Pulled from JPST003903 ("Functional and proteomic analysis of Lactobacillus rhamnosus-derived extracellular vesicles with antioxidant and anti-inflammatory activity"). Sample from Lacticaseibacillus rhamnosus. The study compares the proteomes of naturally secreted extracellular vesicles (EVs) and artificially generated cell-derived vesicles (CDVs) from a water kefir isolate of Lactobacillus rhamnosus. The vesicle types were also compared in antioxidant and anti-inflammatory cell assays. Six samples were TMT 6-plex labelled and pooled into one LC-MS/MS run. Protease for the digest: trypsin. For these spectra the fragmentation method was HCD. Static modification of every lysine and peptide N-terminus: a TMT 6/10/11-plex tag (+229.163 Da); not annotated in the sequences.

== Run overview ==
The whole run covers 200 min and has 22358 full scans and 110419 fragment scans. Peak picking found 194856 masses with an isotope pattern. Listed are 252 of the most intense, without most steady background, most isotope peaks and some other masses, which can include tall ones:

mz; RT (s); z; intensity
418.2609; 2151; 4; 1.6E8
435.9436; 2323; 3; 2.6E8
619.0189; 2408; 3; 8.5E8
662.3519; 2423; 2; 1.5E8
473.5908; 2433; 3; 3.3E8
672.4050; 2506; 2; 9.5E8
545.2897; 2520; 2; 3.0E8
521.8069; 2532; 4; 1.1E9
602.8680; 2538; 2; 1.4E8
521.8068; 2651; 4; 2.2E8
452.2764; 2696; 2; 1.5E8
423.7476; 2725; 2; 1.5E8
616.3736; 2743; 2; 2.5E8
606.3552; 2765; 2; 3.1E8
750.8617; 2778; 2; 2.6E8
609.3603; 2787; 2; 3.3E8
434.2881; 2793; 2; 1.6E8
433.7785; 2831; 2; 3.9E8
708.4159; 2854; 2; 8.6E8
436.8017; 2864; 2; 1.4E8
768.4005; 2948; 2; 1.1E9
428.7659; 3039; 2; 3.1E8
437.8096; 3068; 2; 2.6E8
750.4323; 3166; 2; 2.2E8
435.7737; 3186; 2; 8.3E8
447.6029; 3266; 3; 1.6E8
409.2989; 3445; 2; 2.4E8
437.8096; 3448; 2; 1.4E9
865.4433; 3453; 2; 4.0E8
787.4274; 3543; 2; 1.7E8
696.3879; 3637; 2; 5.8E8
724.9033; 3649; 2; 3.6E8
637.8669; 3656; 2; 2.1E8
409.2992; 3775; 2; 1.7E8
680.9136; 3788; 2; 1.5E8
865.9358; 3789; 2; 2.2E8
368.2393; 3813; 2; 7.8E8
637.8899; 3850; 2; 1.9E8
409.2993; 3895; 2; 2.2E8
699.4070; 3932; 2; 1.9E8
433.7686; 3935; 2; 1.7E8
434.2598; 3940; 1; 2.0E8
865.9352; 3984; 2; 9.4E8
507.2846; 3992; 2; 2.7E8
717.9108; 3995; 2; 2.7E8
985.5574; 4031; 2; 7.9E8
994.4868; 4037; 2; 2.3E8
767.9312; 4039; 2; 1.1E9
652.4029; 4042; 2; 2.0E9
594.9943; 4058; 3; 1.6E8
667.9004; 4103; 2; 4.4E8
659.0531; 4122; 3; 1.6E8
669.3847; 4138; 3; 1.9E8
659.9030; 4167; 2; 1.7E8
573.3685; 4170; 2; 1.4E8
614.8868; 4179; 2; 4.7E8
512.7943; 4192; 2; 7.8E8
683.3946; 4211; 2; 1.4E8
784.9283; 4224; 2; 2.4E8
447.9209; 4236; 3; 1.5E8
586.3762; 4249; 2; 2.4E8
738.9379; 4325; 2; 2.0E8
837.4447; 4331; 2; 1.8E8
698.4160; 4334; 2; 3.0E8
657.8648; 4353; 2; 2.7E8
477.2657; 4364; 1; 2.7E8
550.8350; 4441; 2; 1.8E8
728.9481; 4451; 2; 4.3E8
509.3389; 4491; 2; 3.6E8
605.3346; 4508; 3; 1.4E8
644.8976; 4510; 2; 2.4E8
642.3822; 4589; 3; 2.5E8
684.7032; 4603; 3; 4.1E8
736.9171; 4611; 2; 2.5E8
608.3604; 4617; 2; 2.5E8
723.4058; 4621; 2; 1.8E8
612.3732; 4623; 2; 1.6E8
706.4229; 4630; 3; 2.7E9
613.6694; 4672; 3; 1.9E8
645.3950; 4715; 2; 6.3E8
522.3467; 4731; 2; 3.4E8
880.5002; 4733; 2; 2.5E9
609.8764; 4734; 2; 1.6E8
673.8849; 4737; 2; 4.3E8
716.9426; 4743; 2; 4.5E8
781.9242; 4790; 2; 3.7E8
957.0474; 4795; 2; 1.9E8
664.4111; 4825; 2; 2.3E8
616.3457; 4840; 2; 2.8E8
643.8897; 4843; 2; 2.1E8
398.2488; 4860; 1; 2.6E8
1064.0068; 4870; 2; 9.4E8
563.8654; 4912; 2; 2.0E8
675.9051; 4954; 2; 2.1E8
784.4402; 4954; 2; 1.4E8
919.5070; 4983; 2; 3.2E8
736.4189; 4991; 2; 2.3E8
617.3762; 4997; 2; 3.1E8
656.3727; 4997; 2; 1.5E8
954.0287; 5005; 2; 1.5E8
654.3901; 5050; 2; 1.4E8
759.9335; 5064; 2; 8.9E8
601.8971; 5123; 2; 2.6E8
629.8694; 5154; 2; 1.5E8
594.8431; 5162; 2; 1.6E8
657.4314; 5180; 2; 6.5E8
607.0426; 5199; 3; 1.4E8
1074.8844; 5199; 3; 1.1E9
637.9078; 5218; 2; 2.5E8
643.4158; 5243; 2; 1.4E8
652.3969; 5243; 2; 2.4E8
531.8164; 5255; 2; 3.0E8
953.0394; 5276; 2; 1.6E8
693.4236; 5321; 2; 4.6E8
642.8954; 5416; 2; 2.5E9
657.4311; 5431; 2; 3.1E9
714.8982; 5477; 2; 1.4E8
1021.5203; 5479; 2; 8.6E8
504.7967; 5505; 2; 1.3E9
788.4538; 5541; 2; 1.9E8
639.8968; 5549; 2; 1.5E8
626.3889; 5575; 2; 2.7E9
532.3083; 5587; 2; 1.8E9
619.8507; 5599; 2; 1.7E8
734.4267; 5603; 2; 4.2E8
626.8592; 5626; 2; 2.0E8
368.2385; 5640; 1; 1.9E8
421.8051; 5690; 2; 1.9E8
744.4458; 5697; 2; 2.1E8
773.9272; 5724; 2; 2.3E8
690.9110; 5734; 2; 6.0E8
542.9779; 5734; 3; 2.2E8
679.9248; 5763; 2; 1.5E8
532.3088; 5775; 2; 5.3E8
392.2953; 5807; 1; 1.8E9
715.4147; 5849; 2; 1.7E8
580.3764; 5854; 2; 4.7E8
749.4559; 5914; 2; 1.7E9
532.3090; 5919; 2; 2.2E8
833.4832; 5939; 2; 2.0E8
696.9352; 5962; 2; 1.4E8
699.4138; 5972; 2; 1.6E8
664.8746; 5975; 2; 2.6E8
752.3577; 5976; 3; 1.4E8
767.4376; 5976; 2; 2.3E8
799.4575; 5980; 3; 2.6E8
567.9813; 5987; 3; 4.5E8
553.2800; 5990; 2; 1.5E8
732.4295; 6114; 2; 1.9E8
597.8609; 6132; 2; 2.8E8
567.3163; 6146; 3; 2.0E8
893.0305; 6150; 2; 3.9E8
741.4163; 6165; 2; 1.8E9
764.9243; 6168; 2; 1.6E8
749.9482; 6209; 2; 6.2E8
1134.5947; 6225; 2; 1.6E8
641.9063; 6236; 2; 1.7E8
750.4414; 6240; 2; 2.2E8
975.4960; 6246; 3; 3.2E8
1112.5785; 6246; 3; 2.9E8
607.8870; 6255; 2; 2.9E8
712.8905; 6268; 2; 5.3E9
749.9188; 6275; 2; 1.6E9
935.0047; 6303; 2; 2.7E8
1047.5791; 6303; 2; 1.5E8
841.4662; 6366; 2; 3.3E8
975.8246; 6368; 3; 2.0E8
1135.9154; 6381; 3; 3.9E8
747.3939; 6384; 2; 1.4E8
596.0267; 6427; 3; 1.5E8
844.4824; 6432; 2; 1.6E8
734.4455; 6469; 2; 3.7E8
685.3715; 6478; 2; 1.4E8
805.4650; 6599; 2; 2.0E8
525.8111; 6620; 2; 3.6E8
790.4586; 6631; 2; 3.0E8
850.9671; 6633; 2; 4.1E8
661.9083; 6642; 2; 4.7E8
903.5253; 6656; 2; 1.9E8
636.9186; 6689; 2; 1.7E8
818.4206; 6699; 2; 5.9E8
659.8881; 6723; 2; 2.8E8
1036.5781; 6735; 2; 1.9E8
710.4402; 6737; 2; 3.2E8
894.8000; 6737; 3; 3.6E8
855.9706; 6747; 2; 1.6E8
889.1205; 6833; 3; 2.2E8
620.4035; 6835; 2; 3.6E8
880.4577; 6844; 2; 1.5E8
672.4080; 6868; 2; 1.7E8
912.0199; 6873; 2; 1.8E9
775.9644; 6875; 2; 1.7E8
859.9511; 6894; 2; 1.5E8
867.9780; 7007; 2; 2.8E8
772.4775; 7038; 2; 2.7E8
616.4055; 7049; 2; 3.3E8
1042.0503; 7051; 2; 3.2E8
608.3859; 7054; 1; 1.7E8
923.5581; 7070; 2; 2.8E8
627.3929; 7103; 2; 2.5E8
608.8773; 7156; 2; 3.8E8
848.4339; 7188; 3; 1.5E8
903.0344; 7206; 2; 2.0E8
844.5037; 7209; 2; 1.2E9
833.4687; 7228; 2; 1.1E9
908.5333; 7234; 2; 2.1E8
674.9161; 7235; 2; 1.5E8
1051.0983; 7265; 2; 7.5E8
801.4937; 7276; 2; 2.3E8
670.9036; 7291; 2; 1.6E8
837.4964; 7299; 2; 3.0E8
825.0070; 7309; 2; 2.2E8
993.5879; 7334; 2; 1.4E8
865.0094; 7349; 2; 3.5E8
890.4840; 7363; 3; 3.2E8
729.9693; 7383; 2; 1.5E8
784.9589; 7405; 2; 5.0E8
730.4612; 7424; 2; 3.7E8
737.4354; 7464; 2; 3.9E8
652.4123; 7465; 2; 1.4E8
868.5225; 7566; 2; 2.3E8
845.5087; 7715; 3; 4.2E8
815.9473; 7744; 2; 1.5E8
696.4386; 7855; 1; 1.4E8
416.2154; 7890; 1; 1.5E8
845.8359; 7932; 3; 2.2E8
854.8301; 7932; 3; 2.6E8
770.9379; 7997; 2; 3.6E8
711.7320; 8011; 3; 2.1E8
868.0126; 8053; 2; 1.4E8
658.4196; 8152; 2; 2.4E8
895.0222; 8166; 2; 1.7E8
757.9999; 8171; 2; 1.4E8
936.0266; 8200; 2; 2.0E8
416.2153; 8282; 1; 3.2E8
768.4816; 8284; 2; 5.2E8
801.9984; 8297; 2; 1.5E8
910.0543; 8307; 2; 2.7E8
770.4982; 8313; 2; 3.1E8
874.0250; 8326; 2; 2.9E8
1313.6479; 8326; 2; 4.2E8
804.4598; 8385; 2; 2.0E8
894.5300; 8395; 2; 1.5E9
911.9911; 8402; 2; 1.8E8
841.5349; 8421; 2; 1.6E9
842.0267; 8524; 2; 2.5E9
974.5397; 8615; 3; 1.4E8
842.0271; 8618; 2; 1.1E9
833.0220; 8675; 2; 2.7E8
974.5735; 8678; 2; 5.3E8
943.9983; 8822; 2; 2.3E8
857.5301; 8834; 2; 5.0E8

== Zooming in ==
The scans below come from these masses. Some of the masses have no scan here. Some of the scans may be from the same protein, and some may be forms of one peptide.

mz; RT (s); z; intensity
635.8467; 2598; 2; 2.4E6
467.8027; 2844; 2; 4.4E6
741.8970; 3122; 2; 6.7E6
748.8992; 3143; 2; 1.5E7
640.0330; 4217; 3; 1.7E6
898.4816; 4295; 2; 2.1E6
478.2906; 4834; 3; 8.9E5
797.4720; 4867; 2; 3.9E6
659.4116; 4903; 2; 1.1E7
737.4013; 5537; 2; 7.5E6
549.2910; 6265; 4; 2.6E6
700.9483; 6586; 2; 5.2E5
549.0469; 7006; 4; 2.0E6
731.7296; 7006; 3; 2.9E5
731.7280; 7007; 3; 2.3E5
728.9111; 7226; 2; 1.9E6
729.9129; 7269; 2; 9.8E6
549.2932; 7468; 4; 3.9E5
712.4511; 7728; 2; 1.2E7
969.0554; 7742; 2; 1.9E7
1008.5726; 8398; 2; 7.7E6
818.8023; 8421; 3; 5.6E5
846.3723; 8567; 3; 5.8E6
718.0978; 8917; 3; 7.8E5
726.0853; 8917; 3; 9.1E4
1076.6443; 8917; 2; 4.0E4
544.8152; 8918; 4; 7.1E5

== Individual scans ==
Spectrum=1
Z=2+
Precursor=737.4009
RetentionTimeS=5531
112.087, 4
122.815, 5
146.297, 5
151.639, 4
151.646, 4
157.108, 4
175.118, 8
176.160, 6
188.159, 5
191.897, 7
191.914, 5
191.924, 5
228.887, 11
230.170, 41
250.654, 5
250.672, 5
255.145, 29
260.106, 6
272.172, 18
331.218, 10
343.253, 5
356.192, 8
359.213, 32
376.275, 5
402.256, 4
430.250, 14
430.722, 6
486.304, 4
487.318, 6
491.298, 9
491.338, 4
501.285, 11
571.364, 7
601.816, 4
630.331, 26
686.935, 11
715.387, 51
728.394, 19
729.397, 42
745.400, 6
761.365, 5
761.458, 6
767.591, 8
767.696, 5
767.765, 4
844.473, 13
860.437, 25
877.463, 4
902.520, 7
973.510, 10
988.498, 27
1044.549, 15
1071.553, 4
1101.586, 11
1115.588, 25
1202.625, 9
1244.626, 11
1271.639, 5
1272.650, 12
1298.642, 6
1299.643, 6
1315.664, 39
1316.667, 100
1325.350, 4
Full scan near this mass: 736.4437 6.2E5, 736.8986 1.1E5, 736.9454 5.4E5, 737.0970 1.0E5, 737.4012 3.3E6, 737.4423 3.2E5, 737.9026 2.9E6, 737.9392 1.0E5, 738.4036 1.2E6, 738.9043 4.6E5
Best match: EAAEVMQLTPR
Match confidence: 0.99
Source protein: acetyl-CoA carboxytransferase (CYJ91_08305, A0AAP8J0N7)
Fragment annotation: 729.397 is b5, 230.170 is tag ion, 359.213 is b1, 255.145 is y2-NH3, 988.498 is b7, 630.331 is b4, 860.437 is b6, 1115.588 is y10, 728.394 is prec-H2O^2+, 272.172 is y2, 1044.549 is y9, 430.250 is b2, 844.473 is y7, 501.285 is b3, 1101.586 is b8, 973.510 is y8, 331.218 is a1, 1202.625 is b9, 356.192 is y3-NH3, 175.118 is y1, 745.400 is y6, 260.106 is int. MQ, 157.108 is y1-H2O, 112.087 is Imm-R-NH3, 402.256 is a2, 486.304 is y4

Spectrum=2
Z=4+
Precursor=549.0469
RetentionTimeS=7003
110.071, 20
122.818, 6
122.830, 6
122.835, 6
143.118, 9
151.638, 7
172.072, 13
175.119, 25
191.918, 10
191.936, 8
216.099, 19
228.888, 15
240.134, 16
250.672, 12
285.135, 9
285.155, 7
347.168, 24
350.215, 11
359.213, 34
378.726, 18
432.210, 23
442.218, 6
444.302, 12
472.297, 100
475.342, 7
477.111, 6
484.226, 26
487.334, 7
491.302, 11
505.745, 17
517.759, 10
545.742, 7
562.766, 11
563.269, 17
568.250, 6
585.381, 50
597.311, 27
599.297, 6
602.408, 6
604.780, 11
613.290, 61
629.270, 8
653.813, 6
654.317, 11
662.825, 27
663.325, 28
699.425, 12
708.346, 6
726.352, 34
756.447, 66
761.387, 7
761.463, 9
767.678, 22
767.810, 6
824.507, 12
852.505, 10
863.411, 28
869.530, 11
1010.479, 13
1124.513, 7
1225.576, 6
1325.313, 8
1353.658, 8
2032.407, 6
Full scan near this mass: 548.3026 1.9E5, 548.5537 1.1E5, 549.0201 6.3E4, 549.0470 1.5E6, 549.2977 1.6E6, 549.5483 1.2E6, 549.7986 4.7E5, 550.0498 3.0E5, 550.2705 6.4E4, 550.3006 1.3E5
Best match: ELINGLVTNFHELHGDR
Match confidence: 0.99
Source protein: acetyl-CoA carboxytransferase (CYJ91_08305, A0AAP8J0N7)
Fragment annotation: 472.297 is b2, 756.447 is b5, 613.290 is y10^2+, 585.381 is b3, 726.352 is y6, 359.213 is b1, 863.411 is y7, 663.325 is y11^2+ isotope, 597.311 is y5, 662.825 is y11^2+, 484.226 is y4, 175.119 is y1, 347.168 is y3, 432.210 is y7^2+, 110.071 is Imm-H, 216.099 is int. TN, 505.745 is y8^2+, 1010.479 is y8, 172.072 is int. NG, 444.302 is a2, 699.425 is b4, 869.530 is b6, 604.780 is y10-NH3^2+, 562.766 is y9^2+, 852.505 is b6-NH3, 285.135 is int. FH, 285.155 is int. ING, 1225.576 is y10, 708.346 is y6-H2O, 442.218 is y11^3+, 653.813 is y11-H2O^2+

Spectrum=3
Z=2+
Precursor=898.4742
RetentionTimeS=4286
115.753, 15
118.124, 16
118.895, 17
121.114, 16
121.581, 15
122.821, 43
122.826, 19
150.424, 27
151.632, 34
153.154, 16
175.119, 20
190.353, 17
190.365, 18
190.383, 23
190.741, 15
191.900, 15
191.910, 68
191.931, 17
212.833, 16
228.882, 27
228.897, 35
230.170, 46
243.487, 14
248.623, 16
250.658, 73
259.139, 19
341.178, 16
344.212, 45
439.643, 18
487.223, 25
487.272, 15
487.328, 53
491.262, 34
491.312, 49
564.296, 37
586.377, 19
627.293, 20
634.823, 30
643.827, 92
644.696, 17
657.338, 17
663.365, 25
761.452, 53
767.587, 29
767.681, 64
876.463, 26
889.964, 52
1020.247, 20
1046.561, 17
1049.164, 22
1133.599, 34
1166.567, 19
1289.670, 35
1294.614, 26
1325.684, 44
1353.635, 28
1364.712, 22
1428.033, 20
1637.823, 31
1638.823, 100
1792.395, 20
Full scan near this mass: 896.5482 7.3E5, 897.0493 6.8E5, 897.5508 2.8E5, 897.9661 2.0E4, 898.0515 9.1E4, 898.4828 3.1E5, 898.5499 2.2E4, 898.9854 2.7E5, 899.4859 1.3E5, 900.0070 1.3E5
Best match: NYGVSGNTSGQILTR
Match confidence: 0.90
Source protein: Lipase (BWR10_06695, A0A1Y0E116)
Fragment annotation: 889.964 is prec-NH3^2+, 230.170 is tag ion, 344.212 is b1, 564.296 is b3, 1289.670 is y13, 1133.599 is y11, 1294.614 is b11, 663.365 is b4, 175.119 is y1, 1166.567 is b10, 259.139 is y2-NH3, 1046.561 is y10

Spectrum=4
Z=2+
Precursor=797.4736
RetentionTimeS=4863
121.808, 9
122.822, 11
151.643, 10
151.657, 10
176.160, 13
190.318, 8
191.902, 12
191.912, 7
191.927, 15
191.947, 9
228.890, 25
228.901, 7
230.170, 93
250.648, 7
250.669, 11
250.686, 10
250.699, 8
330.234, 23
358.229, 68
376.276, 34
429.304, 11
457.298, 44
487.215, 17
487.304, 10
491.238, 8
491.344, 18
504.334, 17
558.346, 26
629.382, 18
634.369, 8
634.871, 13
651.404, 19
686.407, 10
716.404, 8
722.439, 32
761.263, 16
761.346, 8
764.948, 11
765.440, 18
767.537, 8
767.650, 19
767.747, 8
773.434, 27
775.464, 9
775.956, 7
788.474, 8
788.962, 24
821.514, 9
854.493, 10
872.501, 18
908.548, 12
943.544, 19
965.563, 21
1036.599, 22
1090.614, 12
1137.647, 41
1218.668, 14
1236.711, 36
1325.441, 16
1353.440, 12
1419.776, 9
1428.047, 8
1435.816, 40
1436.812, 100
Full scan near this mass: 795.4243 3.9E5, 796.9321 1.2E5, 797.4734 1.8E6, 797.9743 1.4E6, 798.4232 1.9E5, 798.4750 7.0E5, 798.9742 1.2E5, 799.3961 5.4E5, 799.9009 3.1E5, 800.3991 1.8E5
Best match: QVTAGSVAFQK
Match confidence: 0.99
Source protein: Lipase (BWR10_06695, A0A1Y0E116)
Fragment annotation: 230.170 is tag ion, 358.229 is b1, 457.298 is b2, 1137.647 is y9, 1236.711 is y10, 376.276 is y1, 722.439 is y4, 773.434 is b6, 558.346 is b3, 788.962 is prec-NH3^2+, 330.234 is a1, 1036.599 is y8, 965.563 is y7, 651.404 is y3, 943.544 is b8, 629.382 is b4, 872.501 is b7, 504.334 is y2, 1218.668 is b10, 1090.614 is b9, 908.548 is y6, 429.304 is a2, 686.407 is b5, 487.304 is y2-NH3, 854.493 is b7-H2O, 821.514 is y5, 788.474 is prec-H2O^2+

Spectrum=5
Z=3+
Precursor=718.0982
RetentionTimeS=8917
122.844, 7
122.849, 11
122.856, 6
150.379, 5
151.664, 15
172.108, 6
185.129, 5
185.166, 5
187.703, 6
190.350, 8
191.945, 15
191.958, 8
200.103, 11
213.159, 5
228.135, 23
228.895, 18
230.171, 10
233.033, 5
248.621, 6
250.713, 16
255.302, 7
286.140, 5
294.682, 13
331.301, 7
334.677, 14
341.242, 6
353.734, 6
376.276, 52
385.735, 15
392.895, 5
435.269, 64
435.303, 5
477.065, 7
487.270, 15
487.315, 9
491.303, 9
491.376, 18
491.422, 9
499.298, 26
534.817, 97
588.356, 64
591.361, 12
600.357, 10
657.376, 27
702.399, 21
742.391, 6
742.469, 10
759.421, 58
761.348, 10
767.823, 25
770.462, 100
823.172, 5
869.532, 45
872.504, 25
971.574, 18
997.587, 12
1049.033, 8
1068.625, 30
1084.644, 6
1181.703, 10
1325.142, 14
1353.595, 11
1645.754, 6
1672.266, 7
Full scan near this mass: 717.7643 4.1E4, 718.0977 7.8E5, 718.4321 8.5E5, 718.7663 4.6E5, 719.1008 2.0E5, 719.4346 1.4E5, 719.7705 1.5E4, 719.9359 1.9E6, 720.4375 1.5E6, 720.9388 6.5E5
Best match: LAADGLVQAIVLGNPDK
Match confidence: 0.99
Source protein: Phosphate acetyltransferase (BWR10_04530, A0AAX0K377)
Fragment annotation: 770.462 is b6, 588.356 is y3, 759.421 is y5, 376.276 is y1, 869.532 is b7, 1068.625 is b9, 657.376 is b5, 872.504 is y6, 228.135 is int. VQ, 702.399 is y4, 971.574 is y7, 294.682 is y3^2+, 997.587 is b8, 200.103 is int. QA, 1181.703 is b10, 742.469 is a6, 230.171 is tag ion, 600.357 is b4, 491.303 is y2, 742.391 is y5-NH3, 172.108 is int. QA-CO, 185.129 is int. AI, 286.140 is int. DGL, 213.159 is int. LV, 185.166 is int. LV-CO

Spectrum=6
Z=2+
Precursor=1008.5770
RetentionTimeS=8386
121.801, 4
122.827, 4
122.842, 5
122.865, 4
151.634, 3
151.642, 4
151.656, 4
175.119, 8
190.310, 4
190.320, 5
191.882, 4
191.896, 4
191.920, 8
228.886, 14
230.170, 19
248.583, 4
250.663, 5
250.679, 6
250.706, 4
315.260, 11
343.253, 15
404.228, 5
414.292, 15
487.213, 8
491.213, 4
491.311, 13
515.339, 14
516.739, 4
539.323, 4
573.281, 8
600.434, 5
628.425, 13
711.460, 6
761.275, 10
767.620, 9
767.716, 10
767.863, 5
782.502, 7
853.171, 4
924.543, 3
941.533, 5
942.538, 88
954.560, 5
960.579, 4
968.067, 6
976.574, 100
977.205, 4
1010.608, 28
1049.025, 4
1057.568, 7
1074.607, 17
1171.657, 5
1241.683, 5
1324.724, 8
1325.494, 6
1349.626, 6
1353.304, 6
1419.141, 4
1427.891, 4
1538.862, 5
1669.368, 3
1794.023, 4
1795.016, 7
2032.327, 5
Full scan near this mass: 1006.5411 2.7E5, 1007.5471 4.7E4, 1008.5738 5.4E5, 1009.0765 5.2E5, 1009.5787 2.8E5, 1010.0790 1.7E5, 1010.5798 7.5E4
Best match: LATLM[Oxidation]ALDPQTLVTQR
Match confidence: 0.99
Source protein: acetyl-CoA carboxytransferase (CYJ91_08305, A0AAP8J0N7)
Fragment annotation: 976.574 is prec-CH4SO^2+, 942.538 is y8, 1010.608 is b8-CH4SO, 230.170 is tag ion, 1074.607 is b8, 414.292 is b2, 343.253 is b1, 515.339 is b3, 628.425 is b4, 315.260 is a1, 175.119 is y1, 1324.724 is y12-CH4SO, 782.502 is b6-CH4SO, 1057.568 is y9, 711.460 is b5-CH4SO, 404.228 is y3, 1241.683 is y11, 1538.862 is y14-CH4SO, 1171.657 is b9, 539.323 is int. PQTLV

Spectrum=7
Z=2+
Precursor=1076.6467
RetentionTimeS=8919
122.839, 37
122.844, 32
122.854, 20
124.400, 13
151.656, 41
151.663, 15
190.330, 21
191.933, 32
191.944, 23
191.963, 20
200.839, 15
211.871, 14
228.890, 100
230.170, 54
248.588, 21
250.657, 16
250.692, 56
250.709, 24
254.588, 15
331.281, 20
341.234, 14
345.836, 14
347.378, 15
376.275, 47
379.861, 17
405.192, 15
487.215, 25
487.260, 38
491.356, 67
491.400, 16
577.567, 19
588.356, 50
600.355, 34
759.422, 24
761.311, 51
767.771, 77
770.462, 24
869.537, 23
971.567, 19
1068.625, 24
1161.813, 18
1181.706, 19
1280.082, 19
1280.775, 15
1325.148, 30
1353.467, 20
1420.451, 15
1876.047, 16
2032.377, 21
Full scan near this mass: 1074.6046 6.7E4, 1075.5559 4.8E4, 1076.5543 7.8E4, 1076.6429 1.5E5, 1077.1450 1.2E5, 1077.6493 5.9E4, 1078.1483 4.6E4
Same neutral mass as scan 5, in a different charge state and at about the same time. The peaks in common include that scan's b6, b7, b9, b10, y1, y3, y5 and y7.
Best match: LAADGLVQAIVLGNPDK
Match confidence: 0.99
Source protein: Phosphate acetyltransferase (BWR10_04530, A0AAX0K377)
Fragment annotation: 230.170 is tag ion, 588.356 is y3, 376.275 is y1, 600.355 is b4, 759.422 is y5, 1068.625 is b9, 770.462 is b6, 869.537 is b7, 1181.706 is b10, 971.567 is y7, 1280.775 is b11

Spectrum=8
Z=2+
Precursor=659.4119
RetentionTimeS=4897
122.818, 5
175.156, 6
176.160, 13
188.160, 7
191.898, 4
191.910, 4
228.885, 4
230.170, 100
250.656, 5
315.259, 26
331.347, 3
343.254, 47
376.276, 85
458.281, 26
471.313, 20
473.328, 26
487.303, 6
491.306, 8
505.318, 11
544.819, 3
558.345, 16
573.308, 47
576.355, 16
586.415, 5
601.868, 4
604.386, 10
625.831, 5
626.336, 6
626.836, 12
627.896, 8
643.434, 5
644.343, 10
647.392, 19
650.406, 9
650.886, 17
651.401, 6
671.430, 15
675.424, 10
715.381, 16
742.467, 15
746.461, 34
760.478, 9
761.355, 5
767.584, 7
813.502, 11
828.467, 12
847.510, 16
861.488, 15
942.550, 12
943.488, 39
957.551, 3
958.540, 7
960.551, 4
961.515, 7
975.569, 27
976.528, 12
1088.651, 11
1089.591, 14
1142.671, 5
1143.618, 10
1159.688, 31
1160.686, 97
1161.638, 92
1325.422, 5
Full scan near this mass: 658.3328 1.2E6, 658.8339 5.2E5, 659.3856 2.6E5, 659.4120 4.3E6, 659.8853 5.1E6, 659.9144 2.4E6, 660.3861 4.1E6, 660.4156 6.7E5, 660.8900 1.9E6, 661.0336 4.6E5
Best match: IQSLAAEK
Match confidence: 0.99
Source protein: Phosphate acetyltransferase (BWR10_04530, A0AAX0K377)
Fragment annotation: 230.170 is tag ion, 376.276 is y1, 343.254 is b1, 975.569 is y7, 315.259 is a1, 471.313 is b2, 647.392 is y4, 576.355 is y3, 847.510 is y6, 558.345 is b3, 742.467 is b5, 671.430 is b4, 942.550 is b7, 813.502 is b6, 505.318 is y2, 760.478 is y5, 650.406 is prec-H2O^2+, 958.540 is y7-NH3, 487.303 is y2-H2O, 643.434 is a4, 957.551 is y7-H2O
Probable second peptide in the scan: LDDAAIDK/2 at m/z 659.89, with 458.281 is b2, 491.306 is y2, 573.308 is b3, 604.386 is y3, 644.343 is b4, 675.424 is y4, 715.381 is b5, 746.461 is y5, 828.467 is b6, 861.488 is y6, 943.488 is b7

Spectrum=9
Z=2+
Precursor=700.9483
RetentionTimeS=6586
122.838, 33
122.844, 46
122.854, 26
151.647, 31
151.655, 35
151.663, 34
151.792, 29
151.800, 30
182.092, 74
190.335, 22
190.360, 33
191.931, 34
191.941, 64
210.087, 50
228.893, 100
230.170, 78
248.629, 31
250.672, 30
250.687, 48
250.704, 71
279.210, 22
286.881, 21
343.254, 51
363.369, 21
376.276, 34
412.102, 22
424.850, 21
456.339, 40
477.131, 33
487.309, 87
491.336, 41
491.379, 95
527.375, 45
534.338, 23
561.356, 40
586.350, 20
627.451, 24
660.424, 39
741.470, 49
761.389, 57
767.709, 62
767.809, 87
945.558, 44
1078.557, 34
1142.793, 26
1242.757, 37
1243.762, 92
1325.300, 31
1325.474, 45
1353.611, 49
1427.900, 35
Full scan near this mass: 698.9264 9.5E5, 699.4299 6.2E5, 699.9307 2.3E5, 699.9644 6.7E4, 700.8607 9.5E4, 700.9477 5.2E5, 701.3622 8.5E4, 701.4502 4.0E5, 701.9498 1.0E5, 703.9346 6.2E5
Best match: LLAVDVGQK
Match confidence: 0.99
Source protein: Family 65 glycosyl hydrolase (BWR10_04460, A0AAX0K492)
Fragment annotation: 487.309 is y2-NH3, 230.170 is tag ion, 343.254 is b1, 741.470 is b5, 527.375 is b3, 945.558 is y7, 456.339 is b2, 561.356 is y3, 660.424 is y4, 376.276 is y1

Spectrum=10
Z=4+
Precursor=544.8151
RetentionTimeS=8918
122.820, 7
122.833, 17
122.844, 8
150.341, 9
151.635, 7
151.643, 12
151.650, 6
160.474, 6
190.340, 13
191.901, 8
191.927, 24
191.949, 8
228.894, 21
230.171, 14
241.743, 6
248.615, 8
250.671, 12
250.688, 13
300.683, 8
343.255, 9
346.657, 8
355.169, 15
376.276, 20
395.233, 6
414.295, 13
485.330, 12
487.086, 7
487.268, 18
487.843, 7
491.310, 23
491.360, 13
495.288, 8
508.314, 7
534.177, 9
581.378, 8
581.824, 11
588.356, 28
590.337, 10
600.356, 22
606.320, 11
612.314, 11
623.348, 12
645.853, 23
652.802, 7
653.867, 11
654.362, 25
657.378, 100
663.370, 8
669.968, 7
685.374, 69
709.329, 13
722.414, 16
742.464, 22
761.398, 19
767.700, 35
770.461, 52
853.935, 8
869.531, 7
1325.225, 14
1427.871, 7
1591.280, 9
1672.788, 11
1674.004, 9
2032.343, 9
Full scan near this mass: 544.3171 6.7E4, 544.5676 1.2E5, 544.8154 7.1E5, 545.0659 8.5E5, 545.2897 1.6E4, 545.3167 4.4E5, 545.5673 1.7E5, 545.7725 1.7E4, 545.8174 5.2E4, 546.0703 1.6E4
Compared with scan 7, the neutral mass is about 23.95 Da heavier. Shared peaks include scan 7's b4, b6, b7 and y1. Shifted by that mass: that scan's y3 to 612.314.
Best match: LAADGLVQAIVLGNPDK with an aluminium ion in place of three protons (+23.958 Da) (unlocalised)
Match confidence: 0.90
Source protein: Phosphate acetyltransferase (BWR10_04530, A0AAX0K377)
Fragment annotation: 657.378 is b5, 770.461 is b6, 654.362 is y10^2+, 645.853 is y10-NH3^2+, 742.464 is a6, 600.356 is b4, 376.276 is y1, 355.169 is y4-NH3^2+, 230.171 is tag ion, 709.329 is y4-NH3, 414.295 is b2, 485.330 is b3, 612.314 is y3, 343.255 is b1, 869.531 is b7

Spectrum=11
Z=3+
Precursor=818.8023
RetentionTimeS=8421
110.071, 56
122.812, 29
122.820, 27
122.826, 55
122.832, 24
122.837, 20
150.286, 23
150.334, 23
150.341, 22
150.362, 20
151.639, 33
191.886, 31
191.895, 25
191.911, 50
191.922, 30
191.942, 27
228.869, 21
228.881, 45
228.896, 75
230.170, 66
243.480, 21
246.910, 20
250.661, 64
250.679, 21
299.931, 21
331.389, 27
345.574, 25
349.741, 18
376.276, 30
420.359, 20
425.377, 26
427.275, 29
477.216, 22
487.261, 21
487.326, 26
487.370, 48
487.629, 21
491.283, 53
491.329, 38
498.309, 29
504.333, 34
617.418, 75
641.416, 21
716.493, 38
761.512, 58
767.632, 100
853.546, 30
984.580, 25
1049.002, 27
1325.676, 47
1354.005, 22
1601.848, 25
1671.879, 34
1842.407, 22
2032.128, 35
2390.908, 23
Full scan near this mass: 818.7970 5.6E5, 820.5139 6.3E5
Best match: ANIITVTAGGNDLMHVLQK picked at isotope +1
Match confidence: 0.50
Alternative assignments: ANIITVTAGGN[Deamidated]DLMHVLQK - 0.35; anything else - 0.15
A deamidated peptide is hard to tell from a heavier isotope of the unmodified one.
Source protein: Lipase (BWR10_06695, A0A1Y0E116)
Fragment annotation under the best match: 617.418 is y3, 230.170 is tag ion, 110.071 is Imm-H, 716.493 is y4, 504.333 is y2, 853.546 is y5, 376.276 is y1, 427.275 is y5^2+, 984.580 is y6, 641.416 is b4

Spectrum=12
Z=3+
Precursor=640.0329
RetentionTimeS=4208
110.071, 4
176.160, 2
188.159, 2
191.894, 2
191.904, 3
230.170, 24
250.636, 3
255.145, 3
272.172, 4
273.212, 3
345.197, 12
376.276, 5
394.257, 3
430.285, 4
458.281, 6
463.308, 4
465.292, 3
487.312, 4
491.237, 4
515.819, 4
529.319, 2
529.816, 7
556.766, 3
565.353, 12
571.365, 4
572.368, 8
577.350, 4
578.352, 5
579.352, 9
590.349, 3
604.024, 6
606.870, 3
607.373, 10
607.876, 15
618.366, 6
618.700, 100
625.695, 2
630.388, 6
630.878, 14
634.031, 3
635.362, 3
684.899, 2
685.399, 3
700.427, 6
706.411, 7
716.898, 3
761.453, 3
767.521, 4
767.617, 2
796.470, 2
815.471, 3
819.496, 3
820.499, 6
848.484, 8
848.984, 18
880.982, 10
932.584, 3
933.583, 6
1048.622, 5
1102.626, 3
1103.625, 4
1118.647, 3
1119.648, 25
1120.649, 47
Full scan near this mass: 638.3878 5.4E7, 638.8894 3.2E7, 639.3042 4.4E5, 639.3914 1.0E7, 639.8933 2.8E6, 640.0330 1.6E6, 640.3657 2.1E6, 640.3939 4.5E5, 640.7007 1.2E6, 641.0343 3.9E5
Best match: AKEAAEVM[Oxidation]QLTPR
Match confidence: 0.90
Source protein: acetyl-CoA carboxytransferase (CYJ91_08305, A0AAP8J0N7)
Fragment annotation: 618.700 is prec-CH4SO^3+, 230.170 is tag ion, 579.352 is b7^2+, 529.816 is b6^2+, 272.172 is y2, 394.257 is b3^2+, 255.145 is y2-NH3, 273.212 is a1, 634.031 is prec-H2O^3+, 716.898 is b9^2+, 465.292 is b5^2+, 796.470 is y7-CH4SO

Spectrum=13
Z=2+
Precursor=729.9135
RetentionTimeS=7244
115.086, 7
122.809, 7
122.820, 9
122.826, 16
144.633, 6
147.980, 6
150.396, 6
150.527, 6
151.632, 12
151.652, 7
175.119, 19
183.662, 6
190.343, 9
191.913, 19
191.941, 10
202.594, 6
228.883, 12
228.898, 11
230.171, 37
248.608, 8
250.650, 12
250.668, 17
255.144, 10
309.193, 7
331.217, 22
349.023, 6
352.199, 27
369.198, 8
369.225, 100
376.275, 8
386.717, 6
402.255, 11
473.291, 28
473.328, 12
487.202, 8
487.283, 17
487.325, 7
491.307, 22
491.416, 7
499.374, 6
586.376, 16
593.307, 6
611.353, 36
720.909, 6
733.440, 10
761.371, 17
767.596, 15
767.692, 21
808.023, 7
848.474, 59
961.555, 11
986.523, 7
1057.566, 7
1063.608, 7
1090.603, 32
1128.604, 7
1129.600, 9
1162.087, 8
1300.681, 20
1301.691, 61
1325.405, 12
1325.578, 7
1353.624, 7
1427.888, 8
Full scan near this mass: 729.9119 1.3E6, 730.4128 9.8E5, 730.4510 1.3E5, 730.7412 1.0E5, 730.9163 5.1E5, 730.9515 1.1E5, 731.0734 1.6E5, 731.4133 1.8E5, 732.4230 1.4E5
Best match: TAALFDIEPPR
Match confidence: 0.99
Source protein: Phosphate acetyltransferase (BWR10_04530, A0AAX0K377)
Fragment annotation: 369.225 is y3, 848.474 is b6, 230.171 is tag ion, 611.353 is y5, 1090.603 is b8, 473.291 is b3, 352.199 is y3-NH3, 331.217 is b1, 175.119 is y1, 586.376 is b4, 961.555 is b7, 402.255 is b2, 733.440 is b5, 255.144 is y2-NH3, 1129.600 is y10 isotope, 1128.604 is y10, 986.523 is y8, 1057.566 is y9, 720.909 is prec-H2O^2+

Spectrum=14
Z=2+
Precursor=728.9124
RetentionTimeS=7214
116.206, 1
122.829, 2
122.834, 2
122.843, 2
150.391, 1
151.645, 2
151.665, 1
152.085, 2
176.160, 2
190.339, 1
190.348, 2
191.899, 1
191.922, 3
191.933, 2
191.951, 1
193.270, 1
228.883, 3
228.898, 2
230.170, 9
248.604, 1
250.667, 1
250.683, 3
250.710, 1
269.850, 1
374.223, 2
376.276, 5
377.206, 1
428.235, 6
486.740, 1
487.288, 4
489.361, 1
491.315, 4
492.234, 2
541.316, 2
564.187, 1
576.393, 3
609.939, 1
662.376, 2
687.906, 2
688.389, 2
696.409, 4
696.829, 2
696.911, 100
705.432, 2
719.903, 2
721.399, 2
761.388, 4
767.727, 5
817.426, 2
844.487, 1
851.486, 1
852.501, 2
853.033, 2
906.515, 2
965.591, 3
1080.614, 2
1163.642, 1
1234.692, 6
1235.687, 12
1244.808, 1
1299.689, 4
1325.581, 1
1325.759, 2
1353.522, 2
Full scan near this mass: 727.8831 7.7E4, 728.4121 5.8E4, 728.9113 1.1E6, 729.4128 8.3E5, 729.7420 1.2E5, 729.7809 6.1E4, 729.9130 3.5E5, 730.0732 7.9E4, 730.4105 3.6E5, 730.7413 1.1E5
Best match: M[Oxidation]DLFESLK
Match confidence: 0.90
Source protein: Phosphate acetyltransferase (BWR10_04530, A0AAX0K377)
Fragment annotation: 696.911 is prec-CH4SO^2+, 230.170 is tag ion, 428.235 is b2-CH4SO, 376.276 is y1, 576.393 is y3, 965.591 is y6, 705.432 is y4, 688.389 is b4-CH4SO, 852.501 is y5, 541.316 is b3-CH4SO, 1080.614 is y7, 817.426 is b5-CH4SO, 492.234 is b2, 719.903 is prec-H2O^2+, 489.361 is y2, 377.206 is b1

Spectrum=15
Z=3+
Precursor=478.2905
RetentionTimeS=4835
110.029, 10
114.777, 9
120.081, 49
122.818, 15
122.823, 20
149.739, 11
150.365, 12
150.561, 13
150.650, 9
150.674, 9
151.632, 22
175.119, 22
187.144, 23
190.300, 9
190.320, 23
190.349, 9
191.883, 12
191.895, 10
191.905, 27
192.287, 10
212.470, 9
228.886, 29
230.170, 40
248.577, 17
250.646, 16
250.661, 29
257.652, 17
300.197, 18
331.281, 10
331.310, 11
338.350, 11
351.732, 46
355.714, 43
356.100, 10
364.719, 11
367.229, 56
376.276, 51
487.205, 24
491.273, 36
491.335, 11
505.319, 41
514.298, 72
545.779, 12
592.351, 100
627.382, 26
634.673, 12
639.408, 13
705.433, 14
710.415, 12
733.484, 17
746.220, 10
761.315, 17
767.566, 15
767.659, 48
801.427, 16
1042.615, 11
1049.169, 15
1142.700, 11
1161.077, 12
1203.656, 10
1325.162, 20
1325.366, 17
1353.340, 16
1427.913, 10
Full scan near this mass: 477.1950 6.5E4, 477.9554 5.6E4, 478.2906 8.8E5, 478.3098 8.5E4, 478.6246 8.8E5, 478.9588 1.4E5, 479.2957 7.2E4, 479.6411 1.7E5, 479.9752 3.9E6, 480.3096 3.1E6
Best match: HFLTLSEK
Match confidence: 0.99
Source protein: Lipase (BWR10_06695, A0A1Y0E116)
Fragment annotation: 592.351 is y3, 514.298 is b2, 367.229 is b1, 376.276 is y1, 120.081 is Imm-F, 355.714 is b4-H2O^2+, 505.319 is y2, 230.170 is tag ion, 627.382 is b3, 257.652 is b2^2+, 705.433 is y4, 710.415 is b4-H2O, 364.719 is b4^2+

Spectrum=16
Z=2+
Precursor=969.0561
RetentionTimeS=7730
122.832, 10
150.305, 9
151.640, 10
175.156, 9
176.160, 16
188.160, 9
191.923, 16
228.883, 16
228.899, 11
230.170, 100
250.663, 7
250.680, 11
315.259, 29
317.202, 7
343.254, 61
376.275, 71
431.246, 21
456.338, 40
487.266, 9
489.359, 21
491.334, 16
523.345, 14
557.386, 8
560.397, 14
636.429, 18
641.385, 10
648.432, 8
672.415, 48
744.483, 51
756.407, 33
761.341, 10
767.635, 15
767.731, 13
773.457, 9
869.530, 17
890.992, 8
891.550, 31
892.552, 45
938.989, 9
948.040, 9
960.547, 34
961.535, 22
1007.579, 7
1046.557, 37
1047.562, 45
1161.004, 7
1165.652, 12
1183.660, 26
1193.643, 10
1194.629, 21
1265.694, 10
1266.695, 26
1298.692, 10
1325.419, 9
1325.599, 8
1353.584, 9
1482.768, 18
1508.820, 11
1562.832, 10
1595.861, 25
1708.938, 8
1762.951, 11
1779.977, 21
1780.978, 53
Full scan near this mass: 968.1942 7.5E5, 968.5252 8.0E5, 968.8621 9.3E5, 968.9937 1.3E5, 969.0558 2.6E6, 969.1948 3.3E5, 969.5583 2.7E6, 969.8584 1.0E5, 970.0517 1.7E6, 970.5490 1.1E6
Best match: IITDTGTDFPSALK
Match confidence: 0.99
Source protein: acetyl-CoA carboxytransferase (CYJ91_08305, A0AAP8J0N7)
Fragment annotation: 230.170 is tag ion, 376.275 is y1, 343.254 is b1, 744.483 is y5, 672.415 is b4, 1047.562 is b8 isotope, 456.338 is b2, 1046.557 is b8, 960.547 is prec-NH3^2+, 891.550 is y6, 315.259 is a1, 489.359 is y2, 560.397 is y3, 1265.694 is y10, 773.457 is b5, 557.386 is b3

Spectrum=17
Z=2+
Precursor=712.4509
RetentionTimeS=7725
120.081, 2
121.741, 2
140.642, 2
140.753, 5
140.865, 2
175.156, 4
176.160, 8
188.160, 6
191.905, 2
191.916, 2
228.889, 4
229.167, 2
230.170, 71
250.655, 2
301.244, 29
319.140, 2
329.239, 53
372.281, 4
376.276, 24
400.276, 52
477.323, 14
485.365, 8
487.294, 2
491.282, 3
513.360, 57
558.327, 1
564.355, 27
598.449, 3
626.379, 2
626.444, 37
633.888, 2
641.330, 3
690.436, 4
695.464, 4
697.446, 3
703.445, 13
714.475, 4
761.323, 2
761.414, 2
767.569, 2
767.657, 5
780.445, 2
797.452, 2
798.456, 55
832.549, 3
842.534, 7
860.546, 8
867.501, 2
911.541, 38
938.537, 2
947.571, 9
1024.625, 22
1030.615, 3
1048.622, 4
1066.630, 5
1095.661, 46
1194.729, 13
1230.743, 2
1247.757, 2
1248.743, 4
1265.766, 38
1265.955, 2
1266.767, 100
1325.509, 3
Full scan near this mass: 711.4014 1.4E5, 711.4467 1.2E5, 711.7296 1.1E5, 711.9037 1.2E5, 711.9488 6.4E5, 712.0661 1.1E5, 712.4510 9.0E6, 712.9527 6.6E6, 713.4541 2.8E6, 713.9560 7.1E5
Best match: VALLSFSTK
Match confidence: 0.99
Source protein: Phosphate acetyltransferase (BWR10_04530, A0AAX0K377)
Fragment annotation: 230.170 is tag ion, 513.360 is b3, 798.456 is y5, 329.239 is b1, 400.276 is b2, 1095.661 is y8, 911.541 is y6, 626.444 is b4, 301.244 is a1, 564.355 is y3, 376.276 is y1, 1024.625 is y7, 477.323 is y2, 703.445 is prec-H2O^2+, 947.571 is b7, 485.365 is a3, 860.546 is b6, 842.534 is b6-H2O, 372.281 is a2, 695.464 is b5-H2O, 1048.622 is b8, 598.449 is a4, 832.549 is a6, 1030.615 is b8-H2O, 120.081 is Imm-F, 780.445 is y5-H2O

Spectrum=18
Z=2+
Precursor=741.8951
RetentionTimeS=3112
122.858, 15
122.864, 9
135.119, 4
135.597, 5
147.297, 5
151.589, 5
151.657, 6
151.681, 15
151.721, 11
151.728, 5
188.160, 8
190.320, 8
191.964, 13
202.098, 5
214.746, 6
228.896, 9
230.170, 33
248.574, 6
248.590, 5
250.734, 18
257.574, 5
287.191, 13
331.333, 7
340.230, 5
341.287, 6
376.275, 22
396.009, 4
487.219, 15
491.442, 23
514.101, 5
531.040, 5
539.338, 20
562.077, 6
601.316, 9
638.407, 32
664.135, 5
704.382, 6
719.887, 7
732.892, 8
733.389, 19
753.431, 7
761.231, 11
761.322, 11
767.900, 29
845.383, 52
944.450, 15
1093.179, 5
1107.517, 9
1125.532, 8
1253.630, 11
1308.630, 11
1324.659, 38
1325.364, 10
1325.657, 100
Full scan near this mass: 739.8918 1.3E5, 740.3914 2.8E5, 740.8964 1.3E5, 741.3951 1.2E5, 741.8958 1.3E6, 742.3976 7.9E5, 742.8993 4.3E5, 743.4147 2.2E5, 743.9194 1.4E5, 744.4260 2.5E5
Best match: GANEEDVYK
Match confidence: 0.99
Source protein: Phosphate acetyltransferase (BWR10_04530, A0AAX0K377)
Fragment annotation: 845.383 is b6, 230.170 is tag ion, 638.407 is y3, 376.275 is y1, 539.338 is y2, 944.450 is b7, 287.191 is b1, 601.316 is b4, 1107.517 is b8, 732.892 is prec-H2O^2+, 753.431 is y4

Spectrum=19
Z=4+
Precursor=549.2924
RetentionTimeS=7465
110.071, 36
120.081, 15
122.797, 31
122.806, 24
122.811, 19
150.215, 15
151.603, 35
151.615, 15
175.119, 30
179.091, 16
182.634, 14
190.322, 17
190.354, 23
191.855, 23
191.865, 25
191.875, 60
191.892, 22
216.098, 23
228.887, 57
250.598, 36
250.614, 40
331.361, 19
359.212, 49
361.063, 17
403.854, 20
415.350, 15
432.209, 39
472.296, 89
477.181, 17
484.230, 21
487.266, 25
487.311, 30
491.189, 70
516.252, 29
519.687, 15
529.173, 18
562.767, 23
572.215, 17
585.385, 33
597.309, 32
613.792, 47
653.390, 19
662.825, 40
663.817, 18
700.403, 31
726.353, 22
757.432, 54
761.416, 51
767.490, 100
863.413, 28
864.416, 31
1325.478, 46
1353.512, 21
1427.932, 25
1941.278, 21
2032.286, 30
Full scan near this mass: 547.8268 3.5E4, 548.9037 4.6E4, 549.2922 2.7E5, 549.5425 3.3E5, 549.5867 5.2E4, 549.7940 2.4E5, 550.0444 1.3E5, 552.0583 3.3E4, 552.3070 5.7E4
Compared with scan 2, this peptide measures about 0.98 Da heavier. Recurring here: scan 2's y1, y4, y5, y6, y7, y7^2+, y9^2+ and y11^2+. Shifted by that mass: that scan's b4 to 700.403, b5 to 757.432.
Best match: ELIN[Deamidated]GLVTNFHELHGDR
Match confidence: 0.90
Source protein: acetyl-CoA carboxytransferase (CYJ91_08305, A0AAP8J0N7)
Fragment annotation: 472.296 is b2, 757.432 is b5, 359.212 is b1, 662.825 is y11^2+, 432.209 is y7^2+, 110.071 is Imm-H, 585.385 is b3, 597.309 is y5, 700.403 is b4, 175.119 is y1, 863.413 is y7, 562.767 is y9^2+, 726.353 is y6, 484.230 is y4, 120.081 is Imm-F

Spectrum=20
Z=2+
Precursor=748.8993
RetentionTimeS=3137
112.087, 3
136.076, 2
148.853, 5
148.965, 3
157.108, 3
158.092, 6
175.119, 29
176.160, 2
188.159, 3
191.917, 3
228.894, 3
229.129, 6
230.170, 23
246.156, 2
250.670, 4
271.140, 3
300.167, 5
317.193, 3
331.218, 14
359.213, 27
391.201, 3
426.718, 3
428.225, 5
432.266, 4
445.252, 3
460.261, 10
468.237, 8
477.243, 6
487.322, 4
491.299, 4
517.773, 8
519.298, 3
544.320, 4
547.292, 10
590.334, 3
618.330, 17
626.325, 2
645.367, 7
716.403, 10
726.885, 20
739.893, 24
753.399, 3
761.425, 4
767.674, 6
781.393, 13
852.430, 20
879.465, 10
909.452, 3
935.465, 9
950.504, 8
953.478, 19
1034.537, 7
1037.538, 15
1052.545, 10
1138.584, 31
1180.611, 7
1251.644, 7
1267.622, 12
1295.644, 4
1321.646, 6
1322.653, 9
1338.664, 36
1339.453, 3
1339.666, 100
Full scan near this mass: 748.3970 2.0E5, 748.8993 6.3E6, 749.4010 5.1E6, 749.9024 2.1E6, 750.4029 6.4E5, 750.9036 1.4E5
Best match: ETSAYATVQAAR
Match confidence: 0.99
Source protein: acetyl-CoA carboxytransferase (CYJ91_08305, A0AAP8J0N7)
Fragment annotation: 1138.584 is y11, 175.119 is y1, 359.213 is b1, 739.893 is prec-H2O^2+, 230.170 is tag ion, 852.430 is b6, 953.478 is b7, 618.330 is b4, 1037.538 is y10, 331.218 is a1, 781.393 is b5, 716.403 is y7, 879.465 is y8, 460.261 is b2, 547.292 is b3, 1052.545 is b8, 935.465 is b7-H2O, 950.504 is y9, 1180.611 is b9, 645.367 is y6, 1034.537 is b8-H2O, 1251.644 is b10, 158.092 is y1-NH3, 229.129 is y2-NH3, 428.225 is y4-NH3, 300.167 is y3-NH3, 544.320 is y5, 432.266 is a2, 590.334 is a4, 112.087 is Imm-R-NH3, 271.140 is int. QAA, 445.252 is y4, 157.108 is y1-H2O, 519.298 is a3, 317.193 is y3, 753.399 is a5, 136.076 is Imm-Y, 246.156 is y2

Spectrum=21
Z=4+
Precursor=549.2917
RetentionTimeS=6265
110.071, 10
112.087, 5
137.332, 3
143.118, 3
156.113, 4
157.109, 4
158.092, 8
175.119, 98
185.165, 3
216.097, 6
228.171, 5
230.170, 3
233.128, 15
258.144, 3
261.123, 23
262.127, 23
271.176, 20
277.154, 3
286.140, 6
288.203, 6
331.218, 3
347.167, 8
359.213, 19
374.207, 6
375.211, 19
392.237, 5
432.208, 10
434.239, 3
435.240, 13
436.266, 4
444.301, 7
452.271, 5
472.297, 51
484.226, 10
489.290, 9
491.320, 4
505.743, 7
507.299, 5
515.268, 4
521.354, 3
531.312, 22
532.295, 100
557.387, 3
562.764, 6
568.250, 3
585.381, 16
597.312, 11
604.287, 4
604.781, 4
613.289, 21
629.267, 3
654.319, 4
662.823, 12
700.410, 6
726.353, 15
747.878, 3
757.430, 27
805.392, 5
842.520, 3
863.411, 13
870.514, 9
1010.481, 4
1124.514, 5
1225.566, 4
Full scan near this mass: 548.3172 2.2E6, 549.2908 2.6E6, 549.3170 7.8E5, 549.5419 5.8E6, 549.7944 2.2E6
The same precursor as scan 19, but 20 min earlier. Shared peaks include scan 19's y1, y4, y5, y6, y7, y7^2+, y9^2+ and y11^2+.
Best match: ELIN[Deamidated]GLVTNFHELHGDR
Match confidence: 0.99
Source protein: acetyl-CoA carboxytransferase (CYJ91_08305, A0AAP8J0N7)
Fragment annotation: 175.119 is y1, 472.297 is b2, 757.430 is b5, 613.289 is y10^2+, 359.213 is b1, 585.381 is b3, 726.353 is y6, 863.411 is y7, 662.823 is y11^2+, 597.312 is y5, 484.226 is y4, 432.208 is y7^2+, 110.071 is Imm-H, 870.514 is b6, 347.167 is y3, 158.092 is y1-NH3, 444.301 is a2, 505.743 is y8^2+, 216.097 is int. TN, 700.410 is b4, 562.764 is y9^2+, 286.140 is int. IN[Deamidated]G, 1124.514 is y9, 112.087 is Imm-R-NH3, 805.392 is y14^2+, 1225.566 is y10, 1010.481 is y8, 157.109 is y1-H2O, 604.781 is y10-NH3^2+, 604.287 is y10-H2O^2+, 842.520 is a6, 331.218 is a1, 230.170 is tag ion, 557.387 is a3, 747.878 is y13^2+

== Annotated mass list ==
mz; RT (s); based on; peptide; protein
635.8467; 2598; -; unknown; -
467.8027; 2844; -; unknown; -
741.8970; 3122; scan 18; GANEEDVYK; Phosphate acetyltransferase (A0AAX0K377)
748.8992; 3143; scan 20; ETSAYATVQAAR; acetyl-CoA carboxytransferase (A0AAP8J0N7)
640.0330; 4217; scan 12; AKEAAEVM[Oxidation]QLTPR; acetyl-CoA carboxytransferase (A0AAP8J0N7)
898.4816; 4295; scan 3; NYGVSGNTSGQILTR; Lipase (A0A1Y0E116)
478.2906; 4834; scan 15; HFLTLSEK; Lipase (A0A1Y0E116)
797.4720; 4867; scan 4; QVTAGSVAFQK; Lipase (A0A1Y0E116)
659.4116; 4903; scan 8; IQSLAAEK; Phosphate acetyltransferase (A0AAX0K377)
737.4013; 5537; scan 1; EAAEVMQLTPR; acetyl-CoA carboxytransferase (A0AAP8J0N7)
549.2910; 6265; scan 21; ELIN[Deamidated]GLVTNFHELHGDR; acetyl-CoA carboxytransferase (A0AAP8J0N7)
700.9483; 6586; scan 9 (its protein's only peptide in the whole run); LLAVDVGQK; Family 65 glycosyl hydrolase (A0AAX0K492) (rests on one peptide)
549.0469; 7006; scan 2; ELINGLVTNFHELHGDR; acetyl-CoA carboxytransferase (A0AAP8J0N7)
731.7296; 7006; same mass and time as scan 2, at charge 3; ELINGLVTNFHELHGDR; acetyl-CoA carboxytransferase (A0AAP8J0N7)
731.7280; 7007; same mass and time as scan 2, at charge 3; ELINGLVTNFHELHGDR; acetyl-CoA carboxytransferase (A0AAP8J0N7)
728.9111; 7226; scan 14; M[Oxidation]DLFESLK; Phosphate acetyltransferase (A0AAX0K377)
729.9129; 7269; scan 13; TAALFDIEPPR; Phosphate acetyltransferase (A0AAX0K377)
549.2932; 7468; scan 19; ELIN[Deamidated]GLVTNFHELHGDR; acetyl-CoA carboxytransferase (A0AAP8J0N7)
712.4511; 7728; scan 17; VALLSFSTK; Phosphate acetyltransferase (A0AAX0K377)
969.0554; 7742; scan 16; IITDTGTDFPSALK; acetyl-CoA carboxytransferase (A0AAP8J0N7)
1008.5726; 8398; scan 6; LATLM[Oxidation]ALDPQTLVTQR; acetyl-CoA carboxytransferase (A0AAP8J0N7)
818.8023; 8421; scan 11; ANIITVTAGGNDLMHVLQK picked at isotope +1 (uncertain); Lipase (A0A1Y0E116)
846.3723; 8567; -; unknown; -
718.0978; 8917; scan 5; LAADGLVQAIVLGNPDK; Phosphate acetyltransferase (A0AAX0K377)
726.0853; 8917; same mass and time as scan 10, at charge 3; LAADGLVQAIVLGNPDK with an aluminium ion in place of three protons (+23.958 Da); the site is not settled; Phosphate acetyltransferase (A0AAX0K377)
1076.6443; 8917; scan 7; LAADGLVQAIVLGNPDK; Phosphate acetyltransferase (A0AAX0K377)
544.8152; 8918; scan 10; LAADGLVQAIVLGNPDK with an aluminium ion in place of three protons (+23.958 Da) (unlocalised); Phosphate acetyltransferase (A0AAX0K377)

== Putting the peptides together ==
- Scans 1, 2, 6, 12, 16, 19, 20 and 21: 6 peptides of acetyl-CoA carboxytransferase (CYJ91_08305, A0AAP8J0N7). These scans cover residues 5-16, 25-41, 192-204, 215-228 and 235-250 of its 257 residues.
- Scans 3, 4, 11 and 15: 4 peptides of Lipase (BWR10_06695, A0A1Y0E116). These scans cover residues 89-103 and 117-154 of its 281 residues.
- Scans 5, 7, 8, 10, 13, 14, 17 and 18: 6 peptides of Phosphate acetyltransferase (BWR10_04530, A0AAX0K377). These scans cover residues 1-8, 35-59, 188-207 and 306-314 of its 325 residues.